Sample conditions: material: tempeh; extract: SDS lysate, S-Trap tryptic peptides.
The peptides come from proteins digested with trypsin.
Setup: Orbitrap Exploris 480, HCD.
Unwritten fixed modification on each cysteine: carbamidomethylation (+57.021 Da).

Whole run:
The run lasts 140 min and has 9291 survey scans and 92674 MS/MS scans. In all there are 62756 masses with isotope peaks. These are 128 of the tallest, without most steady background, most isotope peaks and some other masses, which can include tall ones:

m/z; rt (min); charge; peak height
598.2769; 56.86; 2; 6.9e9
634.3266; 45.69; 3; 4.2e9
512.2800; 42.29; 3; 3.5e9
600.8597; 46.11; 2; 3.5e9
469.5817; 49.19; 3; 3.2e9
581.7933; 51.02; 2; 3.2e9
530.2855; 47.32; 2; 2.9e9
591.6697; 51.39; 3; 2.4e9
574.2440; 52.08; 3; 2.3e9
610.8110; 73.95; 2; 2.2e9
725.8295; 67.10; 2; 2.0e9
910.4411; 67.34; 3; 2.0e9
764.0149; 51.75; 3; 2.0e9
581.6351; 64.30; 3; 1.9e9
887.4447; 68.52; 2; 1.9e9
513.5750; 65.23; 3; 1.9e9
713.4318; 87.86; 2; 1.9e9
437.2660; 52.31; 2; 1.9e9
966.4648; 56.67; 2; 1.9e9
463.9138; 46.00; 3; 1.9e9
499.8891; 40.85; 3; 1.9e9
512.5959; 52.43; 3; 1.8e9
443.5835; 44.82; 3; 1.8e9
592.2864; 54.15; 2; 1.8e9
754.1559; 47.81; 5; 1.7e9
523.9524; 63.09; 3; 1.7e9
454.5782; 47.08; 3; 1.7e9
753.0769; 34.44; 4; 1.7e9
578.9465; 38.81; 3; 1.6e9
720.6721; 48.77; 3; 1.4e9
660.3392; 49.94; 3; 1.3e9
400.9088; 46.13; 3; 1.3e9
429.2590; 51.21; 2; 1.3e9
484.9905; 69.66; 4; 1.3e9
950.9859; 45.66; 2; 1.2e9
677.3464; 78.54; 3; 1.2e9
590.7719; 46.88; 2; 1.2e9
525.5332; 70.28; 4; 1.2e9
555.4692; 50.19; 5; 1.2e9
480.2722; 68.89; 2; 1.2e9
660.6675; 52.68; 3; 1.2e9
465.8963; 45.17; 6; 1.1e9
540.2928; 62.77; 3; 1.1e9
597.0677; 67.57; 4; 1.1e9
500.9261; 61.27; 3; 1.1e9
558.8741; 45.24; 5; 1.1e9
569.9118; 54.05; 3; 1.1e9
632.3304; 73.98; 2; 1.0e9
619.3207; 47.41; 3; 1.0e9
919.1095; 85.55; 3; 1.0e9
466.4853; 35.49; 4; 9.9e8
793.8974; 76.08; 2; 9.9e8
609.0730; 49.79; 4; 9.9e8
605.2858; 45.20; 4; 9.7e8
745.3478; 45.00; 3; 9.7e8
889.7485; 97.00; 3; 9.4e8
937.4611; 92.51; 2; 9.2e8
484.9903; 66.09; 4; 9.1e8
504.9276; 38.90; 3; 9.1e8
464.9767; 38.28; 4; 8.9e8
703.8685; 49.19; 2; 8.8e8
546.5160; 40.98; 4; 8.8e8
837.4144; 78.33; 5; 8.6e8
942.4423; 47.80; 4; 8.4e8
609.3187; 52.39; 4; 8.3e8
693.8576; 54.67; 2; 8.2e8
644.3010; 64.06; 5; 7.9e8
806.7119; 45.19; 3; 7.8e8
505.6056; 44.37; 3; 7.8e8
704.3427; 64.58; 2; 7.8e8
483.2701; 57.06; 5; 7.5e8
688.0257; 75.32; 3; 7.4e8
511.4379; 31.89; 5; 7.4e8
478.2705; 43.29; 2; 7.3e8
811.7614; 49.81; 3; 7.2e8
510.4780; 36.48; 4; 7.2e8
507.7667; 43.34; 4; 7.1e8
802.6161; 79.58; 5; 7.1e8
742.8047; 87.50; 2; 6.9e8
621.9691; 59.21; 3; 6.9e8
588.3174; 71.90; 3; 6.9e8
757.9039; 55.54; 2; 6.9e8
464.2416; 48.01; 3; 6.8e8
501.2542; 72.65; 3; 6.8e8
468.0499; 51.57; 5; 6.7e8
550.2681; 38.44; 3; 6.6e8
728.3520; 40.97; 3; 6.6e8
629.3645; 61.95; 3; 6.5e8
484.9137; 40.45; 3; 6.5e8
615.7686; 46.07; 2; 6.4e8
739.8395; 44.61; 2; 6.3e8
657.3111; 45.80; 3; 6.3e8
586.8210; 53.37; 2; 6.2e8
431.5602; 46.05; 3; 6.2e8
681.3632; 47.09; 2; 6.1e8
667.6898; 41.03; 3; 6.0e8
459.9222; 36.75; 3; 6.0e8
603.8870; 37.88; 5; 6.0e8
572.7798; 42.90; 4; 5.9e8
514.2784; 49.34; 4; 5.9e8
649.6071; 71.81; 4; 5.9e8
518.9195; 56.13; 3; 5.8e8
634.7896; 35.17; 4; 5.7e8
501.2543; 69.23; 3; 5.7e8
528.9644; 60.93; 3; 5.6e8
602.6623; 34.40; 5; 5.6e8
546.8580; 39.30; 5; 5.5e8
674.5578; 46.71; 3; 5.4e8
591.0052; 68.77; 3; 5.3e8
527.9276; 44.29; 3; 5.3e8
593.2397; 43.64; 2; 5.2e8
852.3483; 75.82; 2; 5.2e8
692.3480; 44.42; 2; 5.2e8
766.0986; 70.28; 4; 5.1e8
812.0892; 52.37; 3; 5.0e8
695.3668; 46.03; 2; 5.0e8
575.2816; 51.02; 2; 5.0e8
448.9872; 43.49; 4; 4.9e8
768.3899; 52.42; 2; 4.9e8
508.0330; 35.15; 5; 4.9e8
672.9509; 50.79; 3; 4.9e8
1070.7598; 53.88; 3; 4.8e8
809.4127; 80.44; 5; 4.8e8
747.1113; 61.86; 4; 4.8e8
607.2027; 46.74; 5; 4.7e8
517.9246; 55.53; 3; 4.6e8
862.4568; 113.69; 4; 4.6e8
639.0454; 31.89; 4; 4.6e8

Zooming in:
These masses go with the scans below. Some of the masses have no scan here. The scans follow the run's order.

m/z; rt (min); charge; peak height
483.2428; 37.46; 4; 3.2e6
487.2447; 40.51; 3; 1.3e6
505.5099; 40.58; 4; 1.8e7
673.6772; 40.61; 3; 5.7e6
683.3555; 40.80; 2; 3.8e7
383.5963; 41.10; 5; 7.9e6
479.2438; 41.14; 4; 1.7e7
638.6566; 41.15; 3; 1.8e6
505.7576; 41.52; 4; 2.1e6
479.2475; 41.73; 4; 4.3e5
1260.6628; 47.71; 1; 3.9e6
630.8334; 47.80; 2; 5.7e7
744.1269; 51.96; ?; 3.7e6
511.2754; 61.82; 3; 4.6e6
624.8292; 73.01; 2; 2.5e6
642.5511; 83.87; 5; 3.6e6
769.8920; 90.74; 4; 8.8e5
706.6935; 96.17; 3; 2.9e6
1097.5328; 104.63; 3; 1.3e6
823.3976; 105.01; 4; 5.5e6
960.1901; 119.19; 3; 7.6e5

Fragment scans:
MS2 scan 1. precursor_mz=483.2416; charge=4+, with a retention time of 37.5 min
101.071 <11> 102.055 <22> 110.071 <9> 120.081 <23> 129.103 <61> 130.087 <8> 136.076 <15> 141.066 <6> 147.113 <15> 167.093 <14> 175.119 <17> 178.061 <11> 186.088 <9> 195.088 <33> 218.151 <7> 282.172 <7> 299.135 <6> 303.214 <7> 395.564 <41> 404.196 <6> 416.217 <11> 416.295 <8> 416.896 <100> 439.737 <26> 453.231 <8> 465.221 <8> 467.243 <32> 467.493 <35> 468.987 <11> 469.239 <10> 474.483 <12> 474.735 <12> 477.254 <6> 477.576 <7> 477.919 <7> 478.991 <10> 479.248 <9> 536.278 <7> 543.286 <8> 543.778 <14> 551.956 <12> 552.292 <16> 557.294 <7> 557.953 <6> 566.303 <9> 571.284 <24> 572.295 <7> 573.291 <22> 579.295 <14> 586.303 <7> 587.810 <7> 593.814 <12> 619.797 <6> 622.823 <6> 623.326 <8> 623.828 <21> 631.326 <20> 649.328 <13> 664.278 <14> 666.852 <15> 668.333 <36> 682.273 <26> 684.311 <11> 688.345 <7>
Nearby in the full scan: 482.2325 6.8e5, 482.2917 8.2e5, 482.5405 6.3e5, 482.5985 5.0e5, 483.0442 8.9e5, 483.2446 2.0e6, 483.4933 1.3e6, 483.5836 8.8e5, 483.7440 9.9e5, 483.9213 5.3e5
Fragment annotation: {"imm. E": 102.055, "imm. H": 110.071, "a2": 167.093, "y1": 175.119, "b2": 195.088, "y4^2": 282.172, "y2": 303.214, "y3": 416.295, "y10^3": 416.896, "precursor-CH4SO^4": 467.243, "precursor-CH4SO^4 iso1": 467.493, "y15^4": 468.987, "y15^4 iso1": 469.239, "precursor-NH3^4": 478.991, "y13^3": 536.278, "y14^3": 579.295, "b11^2": 619.797, "b6-H2O": 664.278, "b6": 682.273, "b12^2": 684.311}
Best match: GHEDKDARDTLEM(ox)IKR
Estimated probability: 99%

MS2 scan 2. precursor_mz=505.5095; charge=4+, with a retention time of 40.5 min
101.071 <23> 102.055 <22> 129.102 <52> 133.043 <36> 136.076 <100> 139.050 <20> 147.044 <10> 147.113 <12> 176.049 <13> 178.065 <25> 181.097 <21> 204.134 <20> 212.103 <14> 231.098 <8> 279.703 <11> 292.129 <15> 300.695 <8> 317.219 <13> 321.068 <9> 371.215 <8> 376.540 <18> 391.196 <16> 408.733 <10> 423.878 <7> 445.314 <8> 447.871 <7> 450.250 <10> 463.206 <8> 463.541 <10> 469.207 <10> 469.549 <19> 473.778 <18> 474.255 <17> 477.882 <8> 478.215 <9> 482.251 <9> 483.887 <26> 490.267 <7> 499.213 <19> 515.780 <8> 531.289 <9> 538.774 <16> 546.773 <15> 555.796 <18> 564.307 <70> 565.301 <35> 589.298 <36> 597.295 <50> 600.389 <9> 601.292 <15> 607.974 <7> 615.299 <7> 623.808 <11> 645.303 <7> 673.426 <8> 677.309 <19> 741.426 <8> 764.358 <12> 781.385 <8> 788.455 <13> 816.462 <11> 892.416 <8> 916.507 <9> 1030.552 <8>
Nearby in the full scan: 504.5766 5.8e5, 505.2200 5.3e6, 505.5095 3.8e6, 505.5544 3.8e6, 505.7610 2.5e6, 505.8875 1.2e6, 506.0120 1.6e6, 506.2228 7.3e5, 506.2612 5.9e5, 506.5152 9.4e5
Fragment annotation: {"imm. Q": 101.071, "y1-H2O": 129.102, "imm. Y": 136.076, "y1": 147.113, "y2": 204.134, "y5^2": 279.703, "b2": 292.129, "y3": 317.219, "y10^3": 376.540, "y4": 445.314, "y8-NH3^2": 450.250, "y9^2": 515.780, "y10-NH3^2": 555.796, "y10^2": 564.307, "y6": 673.426, "b7": 764.358, "y7": 788.455, "b8": 892.416, "y8": 916.507, "y9": 1030.552}
Best match: YQTKGDAQPNQDDLKIGK
Estimated probability: 99%

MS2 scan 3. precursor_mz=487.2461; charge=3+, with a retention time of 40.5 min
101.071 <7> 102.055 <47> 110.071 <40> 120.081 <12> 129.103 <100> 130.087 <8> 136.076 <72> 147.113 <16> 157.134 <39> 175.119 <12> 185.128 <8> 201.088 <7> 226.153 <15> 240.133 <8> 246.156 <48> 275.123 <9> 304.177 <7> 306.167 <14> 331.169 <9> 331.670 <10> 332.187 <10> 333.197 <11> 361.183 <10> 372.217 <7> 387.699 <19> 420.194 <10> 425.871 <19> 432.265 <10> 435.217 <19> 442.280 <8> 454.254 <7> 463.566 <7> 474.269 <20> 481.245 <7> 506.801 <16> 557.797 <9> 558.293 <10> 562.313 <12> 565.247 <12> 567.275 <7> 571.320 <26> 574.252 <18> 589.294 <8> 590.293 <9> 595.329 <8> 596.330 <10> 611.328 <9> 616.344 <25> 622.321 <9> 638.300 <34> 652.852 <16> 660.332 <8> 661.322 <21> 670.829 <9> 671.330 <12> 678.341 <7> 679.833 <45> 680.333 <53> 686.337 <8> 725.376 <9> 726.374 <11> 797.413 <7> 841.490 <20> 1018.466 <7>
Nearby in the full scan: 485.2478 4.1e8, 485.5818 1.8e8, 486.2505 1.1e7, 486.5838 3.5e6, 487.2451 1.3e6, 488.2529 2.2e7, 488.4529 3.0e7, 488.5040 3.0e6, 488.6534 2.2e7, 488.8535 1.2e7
Fragment annotation: {"imm. E": 102.055, "imm. H": 110.071, "imm. Y": 136.076, "a2": 157.134, "y1": 175.119, "b2": 185.128, "y2": 246.156, "y5^2": 306.167, "y3": 361.183, "y6^2": 387.699, "y10^3": 425.871, "y11^3": 463.566, "y4": 474.269, "precursor-H2O^3": 481.245, "y9-H2O^2": 565.247, "y9^2": 574.252, "y5": 611.328, "y10^2": 638.300, "b6": 686.337, "y8": 1018.466}
Best match: ALKEEDYHLDAR
Estimated probability: 99%

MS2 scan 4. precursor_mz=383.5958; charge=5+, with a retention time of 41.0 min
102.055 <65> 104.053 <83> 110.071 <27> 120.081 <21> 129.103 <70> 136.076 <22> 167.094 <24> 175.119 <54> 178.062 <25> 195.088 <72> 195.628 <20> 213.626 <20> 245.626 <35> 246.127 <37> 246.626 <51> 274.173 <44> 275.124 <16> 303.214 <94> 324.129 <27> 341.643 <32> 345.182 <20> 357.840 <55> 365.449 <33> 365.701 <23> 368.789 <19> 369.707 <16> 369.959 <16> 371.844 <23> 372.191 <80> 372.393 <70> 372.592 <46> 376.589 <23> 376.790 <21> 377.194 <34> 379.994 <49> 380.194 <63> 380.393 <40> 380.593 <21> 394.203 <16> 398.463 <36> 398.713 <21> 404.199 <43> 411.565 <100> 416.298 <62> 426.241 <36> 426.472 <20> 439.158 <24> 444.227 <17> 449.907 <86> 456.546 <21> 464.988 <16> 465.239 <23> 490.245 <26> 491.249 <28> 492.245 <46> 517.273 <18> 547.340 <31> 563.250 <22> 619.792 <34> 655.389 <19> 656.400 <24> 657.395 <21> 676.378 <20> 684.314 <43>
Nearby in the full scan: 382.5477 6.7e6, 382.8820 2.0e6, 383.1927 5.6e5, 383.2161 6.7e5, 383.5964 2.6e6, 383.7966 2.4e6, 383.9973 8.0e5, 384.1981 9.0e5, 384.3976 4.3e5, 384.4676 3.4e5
Against scan 1, this peptide measures about 15.99 Da lighter. Recurring here: that scan's b2, b11^2, b12^2, y1, y2 and y3. Shifted by that mass, divided by the ion's charge: scan 1's y4^2 to 274.173, y10^3 to 411.565.
Fragment annotation: {"imm. E": 102.055, "imm. M": 104.053, "imm. H": 110.071, "a2": 167.094, "y1": 175.119, "b2": 195.088, "y4^2": 274.173, "b5-H2O^2": 275.124, "y2": 303.214, "b3": 324.129, "b6^2": 341.643, "y15^5": 372.191, "y15^5 iso1": 372.393, "y15^5 iso2": 372.592, "precursor-H2O^5": 379.994, "precursor-NH3^5": 380.194, "precursor-NH3^5 iso1": 380.393, "precursor-NH3^5 iso2": 380.593, "y10^3": 411.565, "y3": 416.298, "b4": 439.158, "y11^3": 449.907, "b12^3": 456.546, "y4": 547.340, "b10^2": 563.250, "b11^2": 619.792, "y5": 676.378, "b12^2": 684.314}
Best match: GHEDKDARDTLEMIKR
Estimated probability: 99%

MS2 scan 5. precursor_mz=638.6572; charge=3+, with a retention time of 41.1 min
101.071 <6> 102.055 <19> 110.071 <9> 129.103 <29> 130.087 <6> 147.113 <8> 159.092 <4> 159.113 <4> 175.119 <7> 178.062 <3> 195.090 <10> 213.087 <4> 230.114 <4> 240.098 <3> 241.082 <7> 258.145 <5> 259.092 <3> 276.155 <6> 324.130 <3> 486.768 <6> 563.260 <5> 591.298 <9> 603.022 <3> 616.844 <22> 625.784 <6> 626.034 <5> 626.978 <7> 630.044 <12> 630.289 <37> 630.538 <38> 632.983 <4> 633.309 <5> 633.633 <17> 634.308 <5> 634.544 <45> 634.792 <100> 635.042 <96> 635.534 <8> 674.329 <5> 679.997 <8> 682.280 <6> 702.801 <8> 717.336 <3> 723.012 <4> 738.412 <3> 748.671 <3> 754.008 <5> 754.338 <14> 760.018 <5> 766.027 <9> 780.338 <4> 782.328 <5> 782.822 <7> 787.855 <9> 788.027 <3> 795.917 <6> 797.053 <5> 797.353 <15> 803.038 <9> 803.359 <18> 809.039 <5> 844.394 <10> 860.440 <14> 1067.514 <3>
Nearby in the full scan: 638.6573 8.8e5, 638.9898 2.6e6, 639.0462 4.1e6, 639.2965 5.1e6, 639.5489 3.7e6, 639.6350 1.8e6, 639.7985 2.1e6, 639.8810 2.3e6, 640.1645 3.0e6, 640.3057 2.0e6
Same neutral mass as scan 4, in a different charge state and at about the same time. Shared peaks include that scan's b2, b3 and y1.
Fragment annotation: {"imm. E": 102.055, "imm. H": 110.071, "y1": 175.119, "b2": 195.090, "b3": 324.130, "y10^2": 616.844, "precursor-NH3^3": 632.983, "b6": 682.280, "y12^2": 738.412, "y13^2": 795.917, "y14^2": 860.440}
Best match: GHEDKDARDTLEMIKR
Estimated probability: 90%

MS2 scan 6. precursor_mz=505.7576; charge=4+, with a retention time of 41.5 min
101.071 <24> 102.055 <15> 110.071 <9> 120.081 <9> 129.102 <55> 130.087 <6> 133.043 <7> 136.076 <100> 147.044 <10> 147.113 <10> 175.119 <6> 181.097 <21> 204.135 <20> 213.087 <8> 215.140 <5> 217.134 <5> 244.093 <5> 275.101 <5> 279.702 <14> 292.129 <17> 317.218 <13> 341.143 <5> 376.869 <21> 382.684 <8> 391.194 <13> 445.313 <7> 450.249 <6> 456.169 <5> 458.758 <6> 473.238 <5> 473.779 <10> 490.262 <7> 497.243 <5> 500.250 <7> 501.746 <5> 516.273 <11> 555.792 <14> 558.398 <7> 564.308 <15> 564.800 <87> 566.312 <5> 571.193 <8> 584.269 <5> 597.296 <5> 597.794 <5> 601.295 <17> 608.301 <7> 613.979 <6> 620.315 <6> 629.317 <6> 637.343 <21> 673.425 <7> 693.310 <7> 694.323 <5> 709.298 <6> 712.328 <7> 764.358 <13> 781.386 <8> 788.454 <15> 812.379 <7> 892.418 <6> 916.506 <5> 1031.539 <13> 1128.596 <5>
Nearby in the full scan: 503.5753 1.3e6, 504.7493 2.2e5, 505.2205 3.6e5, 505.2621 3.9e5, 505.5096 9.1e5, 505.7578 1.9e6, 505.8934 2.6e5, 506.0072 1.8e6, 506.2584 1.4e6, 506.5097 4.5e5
Compared with scan 2, this peptide measures about 0.99 Da heavier. The peaks in common include scan 2's y1, y2, y3, y4, y5^2, y6, y7 and y8. Moved by the same mass, divided by the ion's charge: scan 2's y9 to 1031.539, y9^2 to 516.273, y10^2 to 564.800, y10^3 to 376.869.
Fragment annotation: {"imm. Q": 101.071, "y1-H2O": 129.102, "y1-NH3": 130.087, "imm. Y": 136.076, "y1": 147.113, "y2": 204.135, "internal PN(deam)": 213.087, "internal N(deam)Q": 244.093, "b2-NH3": 275.101, "y5^2": 279.702, "b2": 292.129, "y3": 317.218, "y10^3": 376.869, "b7^2": 382.684, "y4": 445.313, "y8-NH3^2": 450.249, "y8^2": 458.758, "y9^2": 516.273, "y10-H2O^2": 555.792, "y5": 558.398, "y10^2": 564.800, "y11-NH3^2": 620.315, "y6": 673.425, "b7": 764.358, "y7": 788.454, "b8": 892.418, "y8": 916.506, "y9": 1031.539, "y10": 1128.596}
Best match: YQTKGDAQPN(deam)QDDLKIGK
Estimated probability: 98%

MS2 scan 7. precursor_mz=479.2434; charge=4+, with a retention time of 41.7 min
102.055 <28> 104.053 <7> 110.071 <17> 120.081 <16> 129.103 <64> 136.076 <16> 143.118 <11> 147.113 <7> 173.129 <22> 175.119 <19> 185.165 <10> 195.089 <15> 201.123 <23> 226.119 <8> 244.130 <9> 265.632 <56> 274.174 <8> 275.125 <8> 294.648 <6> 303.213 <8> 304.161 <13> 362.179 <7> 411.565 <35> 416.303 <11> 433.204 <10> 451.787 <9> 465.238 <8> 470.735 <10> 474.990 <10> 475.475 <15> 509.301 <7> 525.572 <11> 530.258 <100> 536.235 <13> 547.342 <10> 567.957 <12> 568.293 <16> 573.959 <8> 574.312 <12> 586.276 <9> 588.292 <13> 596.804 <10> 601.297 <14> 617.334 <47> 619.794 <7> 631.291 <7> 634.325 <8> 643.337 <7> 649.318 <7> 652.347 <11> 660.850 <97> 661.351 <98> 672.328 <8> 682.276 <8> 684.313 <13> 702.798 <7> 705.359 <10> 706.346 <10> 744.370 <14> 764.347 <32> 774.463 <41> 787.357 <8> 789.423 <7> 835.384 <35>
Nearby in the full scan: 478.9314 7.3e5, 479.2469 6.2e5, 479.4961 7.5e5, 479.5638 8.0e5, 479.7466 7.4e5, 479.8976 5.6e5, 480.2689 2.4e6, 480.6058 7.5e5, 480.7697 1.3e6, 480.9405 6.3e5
The same neutral mass as scan 4, in a different charge state. The peaks in common include that scan's b11^2, b12^2, y1, y2, y3, y4, y4^2 and y10^3.
Fragment annotation: {"imm. E": 102.055, "imm. M": 104.053, "imm. H": 110.071, "y1": 175.119, "b2": 195.089, "y4^2": 274.174, "b5-H2O^2": 275.125, "y2": 303.213, "y10^3": 411.565, "y3": 416.303, "precursor-NH3^4": 474.990, "y4": 547.342, "y14^3": 573.959, "b11^2": 619.794, "b6": 682.276, "b12^2": 684.313}
Best match: GHEDKDARDTLEMIKR
Estimated probability: 90%
Looks chimeric with: KYDEIDAAPEER (3+, m/z 479.23): y2 304.161, y3 433.204, y4 530.258, b4 536.235, y5 601.297, b5 649.318, y6 672.328, b6 764.347, y7 787.357, b7 835.384

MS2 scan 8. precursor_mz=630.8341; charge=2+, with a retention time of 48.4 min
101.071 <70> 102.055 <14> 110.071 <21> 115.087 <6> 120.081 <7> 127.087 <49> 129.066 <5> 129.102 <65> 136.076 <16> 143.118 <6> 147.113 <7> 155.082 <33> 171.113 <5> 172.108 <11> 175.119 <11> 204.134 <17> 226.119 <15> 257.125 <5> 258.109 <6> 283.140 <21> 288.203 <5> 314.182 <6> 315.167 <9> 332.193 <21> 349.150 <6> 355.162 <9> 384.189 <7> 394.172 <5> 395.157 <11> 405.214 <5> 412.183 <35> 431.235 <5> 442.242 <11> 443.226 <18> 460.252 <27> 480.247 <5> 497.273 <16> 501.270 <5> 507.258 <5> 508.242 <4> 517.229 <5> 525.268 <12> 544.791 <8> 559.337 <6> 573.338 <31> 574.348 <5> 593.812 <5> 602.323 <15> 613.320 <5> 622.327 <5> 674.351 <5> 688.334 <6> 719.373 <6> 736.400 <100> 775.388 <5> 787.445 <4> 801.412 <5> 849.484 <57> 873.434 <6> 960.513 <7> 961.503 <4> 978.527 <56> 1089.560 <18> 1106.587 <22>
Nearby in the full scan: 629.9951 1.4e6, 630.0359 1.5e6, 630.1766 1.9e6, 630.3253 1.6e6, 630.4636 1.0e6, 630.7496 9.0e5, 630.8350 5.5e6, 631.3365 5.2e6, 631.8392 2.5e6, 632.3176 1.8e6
Fragment annotation: {"imm. Q": 101.071, "imm. E": 102.055, "a2": 127.087, "y1-H2O": 129.102, "imm. Y": 136.076, "y1": 147.113, "b2": 155.082, "y2": 204.134, "internal PQ": 226.119, "internal QQ": 257.125, "internal QE": 258.109, "b3": 283.140, "y3-H2O": 314.182, "y3-NH3": 315.167, "y3": 332.193, "internal PQE": 355.162, "a4": 384.189, "b4-H2O": 394.172, "b4-NH3": 395.157, "internal YIQ": 405.214, "b4": 412.183, "y4-H2O": 442.242, "y4-NH3": 443.226, "y4": 460.252, "a5": 497.273, "b5-H2O": 507.258, "b5-NH3": 508.242, "b5": 525.268, "y9-H2O^2": 544.791, "y5": 573.338, "y10-NH3^2": 593.812, "y10^2": 602.323, "b6": 688.334, "y6-NH3": 719.373, "y6": 736.400, "b7": 801.412, "y7": 849.484, "y8-H2O": 960.513, "y8-NH3": 961.503, "y8": 978.527, "y9-NH3": 1089.560, "y9": 1106.587}
Best match: GPQEIYIQQGK
Estimated probability: 99%

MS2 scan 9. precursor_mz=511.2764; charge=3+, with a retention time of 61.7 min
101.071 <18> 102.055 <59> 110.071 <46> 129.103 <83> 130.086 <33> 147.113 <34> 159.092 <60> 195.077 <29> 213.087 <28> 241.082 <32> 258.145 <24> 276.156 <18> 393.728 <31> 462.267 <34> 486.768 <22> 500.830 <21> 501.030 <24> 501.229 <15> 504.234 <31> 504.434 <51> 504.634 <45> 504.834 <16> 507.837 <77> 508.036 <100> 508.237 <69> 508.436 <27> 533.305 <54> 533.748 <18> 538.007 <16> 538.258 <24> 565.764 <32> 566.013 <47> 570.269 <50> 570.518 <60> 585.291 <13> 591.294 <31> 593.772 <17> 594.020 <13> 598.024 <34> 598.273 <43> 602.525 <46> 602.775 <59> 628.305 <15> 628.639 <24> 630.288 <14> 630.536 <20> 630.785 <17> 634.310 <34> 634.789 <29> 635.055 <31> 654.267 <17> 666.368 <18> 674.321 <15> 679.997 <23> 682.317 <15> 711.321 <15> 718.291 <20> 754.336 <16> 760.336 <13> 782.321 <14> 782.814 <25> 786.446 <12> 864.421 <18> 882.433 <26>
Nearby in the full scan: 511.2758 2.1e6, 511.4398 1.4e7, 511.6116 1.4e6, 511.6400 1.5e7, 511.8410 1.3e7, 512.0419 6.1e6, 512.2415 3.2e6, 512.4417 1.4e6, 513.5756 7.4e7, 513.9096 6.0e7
Fragment annotation: {"a1": 102.055, "y4": 462.267, "y5": 533.305, "b5": 585.291, "y12^2": 666.368, "b6-H2O": 682.317, "b8-H2O": 882.433}
Best match: EALDRDLSVASLSR
Estimated probability: 90%

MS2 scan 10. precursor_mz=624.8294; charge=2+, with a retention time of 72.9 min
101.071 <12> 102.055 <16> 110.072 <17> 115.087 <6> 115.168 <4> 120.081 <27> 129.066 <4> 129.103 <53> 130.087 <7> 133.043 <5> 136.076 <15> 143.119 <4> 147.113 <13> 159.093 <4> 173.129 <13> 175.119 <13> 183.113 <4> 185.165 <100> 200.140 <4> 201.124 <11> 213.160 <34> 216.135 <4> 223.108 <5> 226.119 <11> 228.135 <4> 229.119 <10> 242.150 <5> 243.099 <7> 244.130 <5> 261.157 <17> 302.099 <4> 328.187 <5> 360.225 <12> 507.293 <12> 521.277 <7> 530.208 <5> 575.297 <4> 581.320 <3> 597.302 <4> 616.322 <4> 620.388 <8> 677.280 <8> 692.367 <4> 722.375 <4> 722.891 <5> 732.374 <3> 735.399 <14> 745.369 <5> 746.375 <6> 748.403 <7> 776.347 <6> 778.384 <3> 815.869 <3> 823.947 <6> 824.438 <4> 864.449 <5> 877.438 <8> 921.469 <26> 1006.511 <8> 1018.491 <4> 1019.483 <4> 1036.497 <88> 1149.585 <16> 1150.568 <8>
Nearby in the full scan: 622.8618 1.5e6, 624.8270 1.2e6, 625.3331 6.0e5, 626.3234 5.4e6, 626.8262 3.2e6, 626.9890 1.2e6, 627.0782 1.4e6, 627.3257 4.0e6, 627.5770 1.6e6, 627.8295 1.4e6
Fragment annotation: {"imm. E": 102.055, "imm. F": 120.081, "y1-H2O": 129.103, "y1-NH3": 130.087, "y1": 147.113, "a2": 185.165, "internal LD-CO": 201.124, "b2": 213.160, "internal LD": 229.119, "y2-NH3": 244.130, "y2": 261.157, "internal DGE": 302.099, "b3": 328.187, "y3": 360.225, "y4": 507.293, "y10^2": 575.297, "precursor-NH3^2": 616.322, "y6": 735.399, "y7": 864.449, "y8": 921.469, "y9-H2O": 1018.491, "y9-NH3": 1019.483, "y9": 1036.497, "y10": 1149.585}
Best match: VLDGEDLFVNK
Estimated probability: 99%

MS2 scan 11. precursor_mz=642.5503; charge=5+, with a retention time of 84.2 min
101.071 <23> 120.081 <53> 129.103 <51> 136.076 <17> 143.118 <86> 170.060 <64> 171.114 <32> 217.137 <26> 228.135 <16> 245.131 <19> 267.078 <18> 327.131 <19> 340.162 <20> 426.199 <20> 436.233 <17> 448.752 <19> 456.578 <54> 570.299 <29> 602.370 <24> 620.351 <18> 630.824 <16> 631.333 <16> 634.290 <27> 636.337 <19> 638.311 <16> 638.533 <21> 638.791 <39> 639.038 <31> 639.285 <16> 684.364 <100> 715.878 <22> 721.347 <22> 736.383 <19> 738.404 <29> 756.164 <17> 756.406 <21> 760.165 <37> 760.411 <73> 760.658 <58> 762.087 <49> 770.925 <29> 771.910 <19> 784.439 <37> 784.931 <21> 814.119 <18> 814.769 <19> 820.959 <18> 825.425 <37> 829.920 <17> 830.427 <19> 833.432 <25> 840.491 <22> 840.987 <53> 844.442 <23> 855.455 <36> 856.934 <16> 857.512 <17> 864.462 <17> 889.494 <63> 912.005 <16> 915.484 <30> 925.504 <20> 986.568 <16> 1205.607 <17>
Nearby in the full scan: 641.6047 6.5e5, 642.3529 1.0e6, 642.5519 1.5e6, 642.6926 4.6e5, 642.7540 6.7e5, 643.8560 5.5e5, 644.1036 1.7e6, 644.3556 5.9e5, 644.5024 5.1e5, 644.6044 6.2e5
Fragment annotation: {"imm. Q": 101.071, "imm. F": 120.081, "a2": 143.118, "b2": 171.114, "internal GVA": 228.135, "internal PNQ": 340.162, "y12^3": 456.578, "y10-NH3^2": 570.299, "y5": 620.351, "y12^2": 684.364, "b15^2": 715.878, "y21^3": 738.404, "y22^3": 762.087, "y24^3": 814.119, "b17^2": 820.959, "b8": 825.425, "y7": 844.442, "b18-H2O^2": 855.455, "b18^2": 864.462, "y16^2": 889.494, "b19-H2O^2": 912.005, "y8": 915.484}
Best match: GLPRN(deam)TQGVAGLGHAPISLPNQLASHFGLQR picked at isotope +1
Estimated probability: 85%

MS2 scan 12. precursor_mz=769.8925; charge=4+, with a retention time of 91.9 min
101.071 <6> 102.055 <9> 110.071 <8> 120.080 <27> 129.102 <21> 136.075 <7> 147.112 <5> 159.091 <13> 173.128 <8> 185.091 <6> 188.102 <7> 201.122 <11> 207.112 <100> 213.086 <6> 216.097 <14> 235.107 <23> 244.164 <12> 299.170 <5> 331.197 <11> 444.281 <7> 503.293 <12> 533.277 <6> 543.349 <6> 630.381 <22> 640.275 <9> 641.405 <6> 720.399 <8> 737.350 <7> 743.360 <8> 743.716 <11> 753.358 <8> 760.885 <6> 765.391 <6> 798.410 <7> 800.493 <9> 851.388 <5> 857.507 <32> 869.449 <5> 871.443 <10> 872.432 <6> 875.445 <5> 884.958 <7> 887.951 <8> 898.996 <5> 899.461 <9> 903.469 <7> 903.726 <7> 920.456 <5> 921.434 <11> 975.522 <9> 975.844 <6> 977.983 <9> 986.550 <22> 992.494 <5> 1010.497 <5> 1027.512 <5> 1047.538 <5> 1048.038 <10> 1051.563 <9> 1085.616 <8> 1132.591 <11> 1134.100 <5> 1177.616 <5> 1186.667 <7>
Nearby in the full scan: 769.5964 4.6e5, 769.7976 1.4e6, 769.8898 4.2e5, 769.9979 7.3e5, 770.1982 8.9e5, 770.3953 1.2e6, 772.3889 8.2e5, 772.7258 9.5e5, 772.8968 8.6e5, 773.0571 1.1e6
Fragment annotation: {"imm. E": 102.055, "imm. H": 110.071, "imm. F": 120.080, "y1-H2O": 129.102, "y1": 147.112, "y6": 641.405, "y13^2": 720.399, "precursor-NH3^4": 765.391, "b7": 851.388, "y16^2": 884.958, "b24^3": 920.456, "y19-H2O^2": 1047.538, "y19-NH3^2": 1048.038}
Best match: HINEEEVLTEISLEKDVDGFHPLNIGK picked at isotope +1
Estimated probability: 25%
Other contenders: HIN(deam)EEEVLTEISLEKDVDGFHPLNIGK - 5%
Deamidation and a 13C precursor both add about 1 Da.

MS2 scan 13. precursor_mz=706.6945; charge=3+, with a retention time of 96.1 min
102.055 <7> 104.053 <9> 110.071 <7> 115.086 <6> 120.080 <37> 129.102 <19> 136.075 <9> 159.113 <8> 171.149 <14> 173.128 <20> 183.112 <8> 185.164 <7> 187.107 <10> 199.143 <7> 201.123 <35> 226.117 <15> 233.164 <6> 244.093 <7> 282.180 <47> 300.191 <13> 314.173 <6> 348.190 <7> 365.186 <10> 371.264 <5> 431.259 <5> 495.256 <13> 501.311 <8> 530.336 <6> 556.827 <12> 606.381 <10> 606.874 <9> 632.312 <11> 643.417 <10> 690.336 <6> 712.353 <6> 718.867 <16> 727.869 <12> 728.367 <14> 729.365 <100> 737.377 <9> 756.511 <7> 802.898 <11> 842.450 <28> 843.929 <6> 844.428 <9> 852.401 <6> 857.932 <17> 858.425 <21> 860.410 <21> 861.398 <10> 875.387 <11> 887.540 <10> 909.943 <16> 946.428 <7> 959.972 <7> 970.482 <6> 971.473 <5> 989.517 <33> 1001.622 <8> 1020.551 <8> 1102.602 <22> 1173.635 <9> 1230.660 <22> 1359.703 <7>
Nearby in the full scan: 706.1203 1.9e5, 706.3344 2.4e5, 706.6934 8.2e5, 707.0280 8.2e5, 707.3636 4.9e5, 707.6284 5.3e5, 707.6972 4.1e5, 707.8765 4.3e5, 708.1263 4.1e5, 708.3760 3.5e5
Fragment annotation: {"imm. E": 102.055, "imm. M": 104.053, "imm. H": 110.071, "imm. F": 120.080, "y1-H2O": 129.102, "internal SV-CO": 159.113, "internal VV-CO": 171.149, "a2": 173.128, "b2-H2O": 183.112, "internal SV": 187.107, "internal VV": 199.143, "b2": 201.123, "internal NE": 244.093, "b3-H2O": 282.180, "b3": 300.191, "y3": 348.190, "y6^2": 365.186, "y4": 495.256, "y5": 632.312, "y13-H2O^2": 728.367, "y6": 729.365, "y13^2": 737.377, "y14^2": 802.898, "y7": 842.450, "y15^2": 860.410, "y16^2": 909.943, "y8": 989.517, "y9": 1102.602, "y10": 1173.635, "y11": 1230.660, "y12": 1359.703}
Best match: LSVVDMNEGALFLPHFNSK
Estimated probability: 99%

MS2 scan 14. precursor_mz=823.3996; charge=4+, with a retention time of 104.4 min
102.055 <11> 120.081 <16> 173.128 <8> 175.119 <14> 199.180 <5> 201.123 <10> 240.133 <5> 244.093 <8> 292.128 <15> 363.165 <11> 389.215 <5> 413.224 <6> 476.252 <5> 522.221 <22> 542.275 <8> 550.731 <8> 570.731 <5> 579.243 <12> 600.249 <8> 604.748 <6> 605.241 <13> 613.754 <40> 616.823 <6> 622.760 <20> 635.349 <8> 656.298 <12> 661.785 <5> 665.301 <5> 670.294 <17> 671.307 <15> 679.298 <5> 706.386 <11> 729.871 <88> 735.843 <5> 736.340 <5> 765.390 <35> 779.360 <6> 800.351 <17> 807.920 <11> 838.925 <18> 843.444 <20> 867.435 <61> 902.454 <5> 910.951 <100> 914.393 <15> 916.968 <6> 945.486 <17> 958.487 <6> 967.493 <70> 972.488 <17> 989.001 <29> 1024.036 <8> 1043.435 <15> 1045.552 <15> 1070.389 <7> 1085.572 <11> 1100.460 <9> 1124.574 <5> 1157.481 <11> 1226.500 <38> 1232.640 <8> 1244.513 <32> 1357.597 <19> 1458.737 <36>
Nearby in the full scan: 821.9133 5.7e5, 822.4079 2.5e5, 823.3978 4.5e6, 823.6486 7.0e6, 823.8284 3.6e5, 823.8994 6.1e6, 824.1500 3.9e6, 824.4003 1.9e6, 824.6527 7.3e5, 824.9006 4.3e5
Fragment annotation: {"imm. E": 102.055, "imm. F": 120.081, "internal SI-CO": 173.128, "y1": 175.119, "internal SI": 201.123, "internal EN": 244.093, "internal SGF": 292.128, "internal SGFA": 363.165, "y3": 389.215, "b3": 413.224, "b8^2": 522.221, "b9^2": 550.731, "b10-NH3^2": 570.731, "b10^2": 579.243, "b11-H2O^2": 613.754, "y10^2": 616.823, "b11^2": 622.760, "y5": 635.349, "b12-H2O^2": 670.294, "b5": 671.307, "b12^2": 679.298, "y6": 706.386, "y12^2": 729.871, "b13^2": 735.843, "b13^2 iso1": 736.340, "y13^2": 765.390, "b14^2": 779.360, "b6": 800.351, "y14^2": 838.925, "y7": 843.444, "y15^2": 867.435, "y16^2": 910.951, "b7": 914.393, "y17-H2O^2": 958.487, "y17^2": 967.493, "y8": 972.488, "y18^2": 1024.036, "b8": 1043.435, "y9": 1085.572, "b9": 1100.460, "y21^2": 1124.574, "b10": 1157.481, "b11-H2O": 1226.500, "y10": 1232.640, "b11": 1244.513, "b12": 1357.597, "y12": 1458.737}
Best match: RQQEEENEGGSILSGFAPEFLEHAFVVDR
Estimated probability: 99%

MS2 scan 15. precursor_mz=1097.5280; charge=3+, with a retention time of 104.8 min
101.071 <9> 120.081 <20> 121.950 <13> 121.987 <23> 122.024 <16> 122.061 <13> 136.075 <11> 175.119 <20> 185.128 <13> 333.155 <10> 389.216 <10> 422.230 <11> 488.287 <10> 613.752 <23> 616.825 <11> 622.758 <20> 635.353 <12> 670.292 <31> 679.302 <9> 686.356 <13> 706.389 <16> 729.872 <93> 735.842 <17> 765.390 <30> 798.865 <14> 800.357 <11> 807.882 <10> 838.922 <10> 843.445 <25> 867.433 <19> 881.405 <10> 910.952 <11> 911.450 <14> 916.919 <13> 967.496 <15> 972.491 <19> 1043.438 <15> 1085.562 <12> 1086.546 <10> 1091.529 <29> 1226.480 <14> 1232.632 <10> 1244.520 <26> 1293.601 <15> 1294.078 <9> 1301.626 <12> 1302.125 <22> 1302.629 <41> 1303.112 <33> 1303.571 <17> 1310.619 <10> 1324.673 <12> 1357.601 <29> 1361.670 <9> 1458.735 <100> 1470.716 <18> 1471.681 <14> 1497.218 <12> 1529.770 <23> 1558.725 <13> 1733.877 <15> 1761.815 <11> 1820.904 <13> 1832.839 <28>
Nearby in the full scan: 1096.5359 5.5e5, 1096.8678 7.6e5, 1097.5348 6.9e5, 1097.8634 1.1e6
The same neutral mass as scan 14, in a different charge state and at about the same time. Recurring here: scan 14's y10^2, y12, y12^2, y13^2, y14^2, y15^2, y16^2 and y17^2.
Fragment annotation: {"imm. Q": 101.071, "imm. F": 120.081, "y1": 175.119, "y3": 389.216, "y7^2": 422.230, "y4": 488.287, "b11-H2O^2": 613.752, "y10^2": 616.825, "b11^2": 622.758, "y5": 635.353, "b12-H2O^2": 670.292, "b12^2": 679.302, "y6": 706.389, "y12^2": 729.872, "b13^2": 735.842, "y13^2": 765.390, "b15-H2O^2": 798.865, "b6": 800.357, "b15^2": 807.882, "y14^2": 838.922, "y7": 843.445, "y15^2": 867.433, "b16^2": 881.405, "y16^2": 910.952, "y16^2 iso1": 911.450, "b17^2": 916.919, "y17^2": 967.496, "y8": 972.491, "b8": 1043.438, "y9": 1085.562, "precursor-H2O^3": 1091.529, "b11-H2O": 1226.480, "y10": 1232.632, "b11": 1244.520, "y24-H2O^2": 1301.626, "y24-NH3^2": 1302.125, "y24-NH3^2 iso1": 1302.629, "y24^2": 1310.619, "b12": 1357.601, "y11": 1361.670, "y12": 1458.735, "y13": 1529.770, "b28^2": 1558.725, "y15": 1733.877, "b16": 1761.815, "y16": 1820.904, "b17": 1832.839}
Best match: RQQEEENEGGSILSGFAPEFLEHAFVVDR
Estimated probability: 99%

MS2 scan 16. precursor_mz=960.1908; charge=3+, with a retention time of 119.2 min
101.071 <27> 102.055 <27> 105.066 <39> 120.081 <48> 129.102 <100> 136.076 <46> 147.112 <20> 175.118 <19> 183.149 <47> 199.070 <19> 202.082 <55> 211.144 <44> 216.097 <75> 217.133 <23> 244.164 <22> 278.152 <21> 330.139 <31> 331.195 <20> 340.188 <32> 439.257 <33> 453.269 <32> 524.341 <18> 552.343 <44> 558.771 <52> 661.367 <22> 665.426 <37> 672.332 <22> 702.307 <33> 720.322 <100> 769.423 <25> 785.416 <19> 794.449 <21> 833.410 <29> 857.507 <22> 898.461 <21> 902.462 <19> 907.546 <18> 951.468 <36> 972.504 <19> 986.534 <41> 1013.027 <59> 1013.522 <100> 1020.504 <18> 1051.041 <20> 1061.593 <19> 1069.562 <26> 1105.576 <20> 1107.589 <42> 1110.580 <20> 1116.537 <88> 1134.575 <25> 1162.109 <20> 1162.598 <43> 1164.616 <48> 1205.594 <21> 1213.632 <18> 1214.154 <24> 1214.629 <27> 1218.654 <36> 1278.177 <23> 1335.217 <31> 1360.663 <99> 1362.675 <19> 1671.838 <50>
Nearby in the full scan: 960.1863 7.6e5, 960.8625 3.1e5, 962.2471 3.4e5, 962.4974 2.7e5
Fragment annotation: {"imm. E": 102.055, "imm. F": 120.081, "y1-H2O": 129.102, "y1": 147.112, "a2": 183.149, "b2": 211.144, "y2": 278.152, "internal PIE": 340.188, "internal PIEV": 439.257, "b4": 453.269, "a5": 524.341, "b5": 552.343, "y9^2": 558.771, "b6": 665.426, "y6-H2O": 702.307, "y6": 720.322, "y7": 833.410, "b8": 907.546, "y18^2": 1051.041, "y19^2": 1107.589, "y9": 1116.537, "y22^2": 1278.177, "y11": 1360.663, "y14": 1671.838}
Best match: IPIEVLLEATKPTLPFPWLPETDMK
Estimated probability: 99%

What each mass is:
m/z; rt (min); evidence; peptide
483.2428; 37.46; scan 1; GHEDKDARDTLEM(ox)IKR
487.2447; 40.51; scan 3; ALKEEDYHLDAR
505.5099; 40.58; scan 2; YQTKGDAQPNQDDLKIGK
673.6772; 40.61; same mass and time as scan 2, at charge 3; YQTKGDAQPNQDDLKIGK
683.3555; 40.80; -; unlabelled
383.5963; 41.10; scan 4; GHEDKDARDTLEMIKR
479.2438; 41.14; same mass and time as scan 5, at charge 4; GHEDKDARDTLEMIKR
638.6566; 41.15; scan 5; GHEDKDARDTLEMIKR
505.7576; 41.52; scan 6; YQTKGDAQPN(deam)QDDLKIGK
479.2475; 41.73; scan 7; GHEDKDARDTLEMIKR
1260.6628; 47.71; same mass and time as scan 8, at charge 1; GPQEIYIQQGK
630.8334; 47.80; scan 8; GPQEIYIQQGK
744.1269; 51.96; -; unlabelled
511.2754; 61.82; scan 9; EALDRDLSVASLSR
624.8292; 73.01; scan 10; VLDGEDLFVNK
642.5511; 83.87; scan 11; GLPRN(deam)TQGVAGLGHAPISLPNQLASHFGLQR picked at isotope +1
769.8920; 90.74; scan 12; HINEEEVLTEISLEKDVDGFHPLNIGK picked at isotope +1 (only a guess)
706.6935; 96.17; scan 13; LSVVDMNEGALFLPHFNSK
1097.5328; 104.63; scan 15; RQQEEENEGGSILSGFAPEFLEHAFVVDR
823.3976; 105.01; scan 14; RQQEEENEGGSILSGFAPEFLEHAFVVDR
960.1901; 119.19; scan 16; IPIEVLLEATKPTLPFPWLPETDMK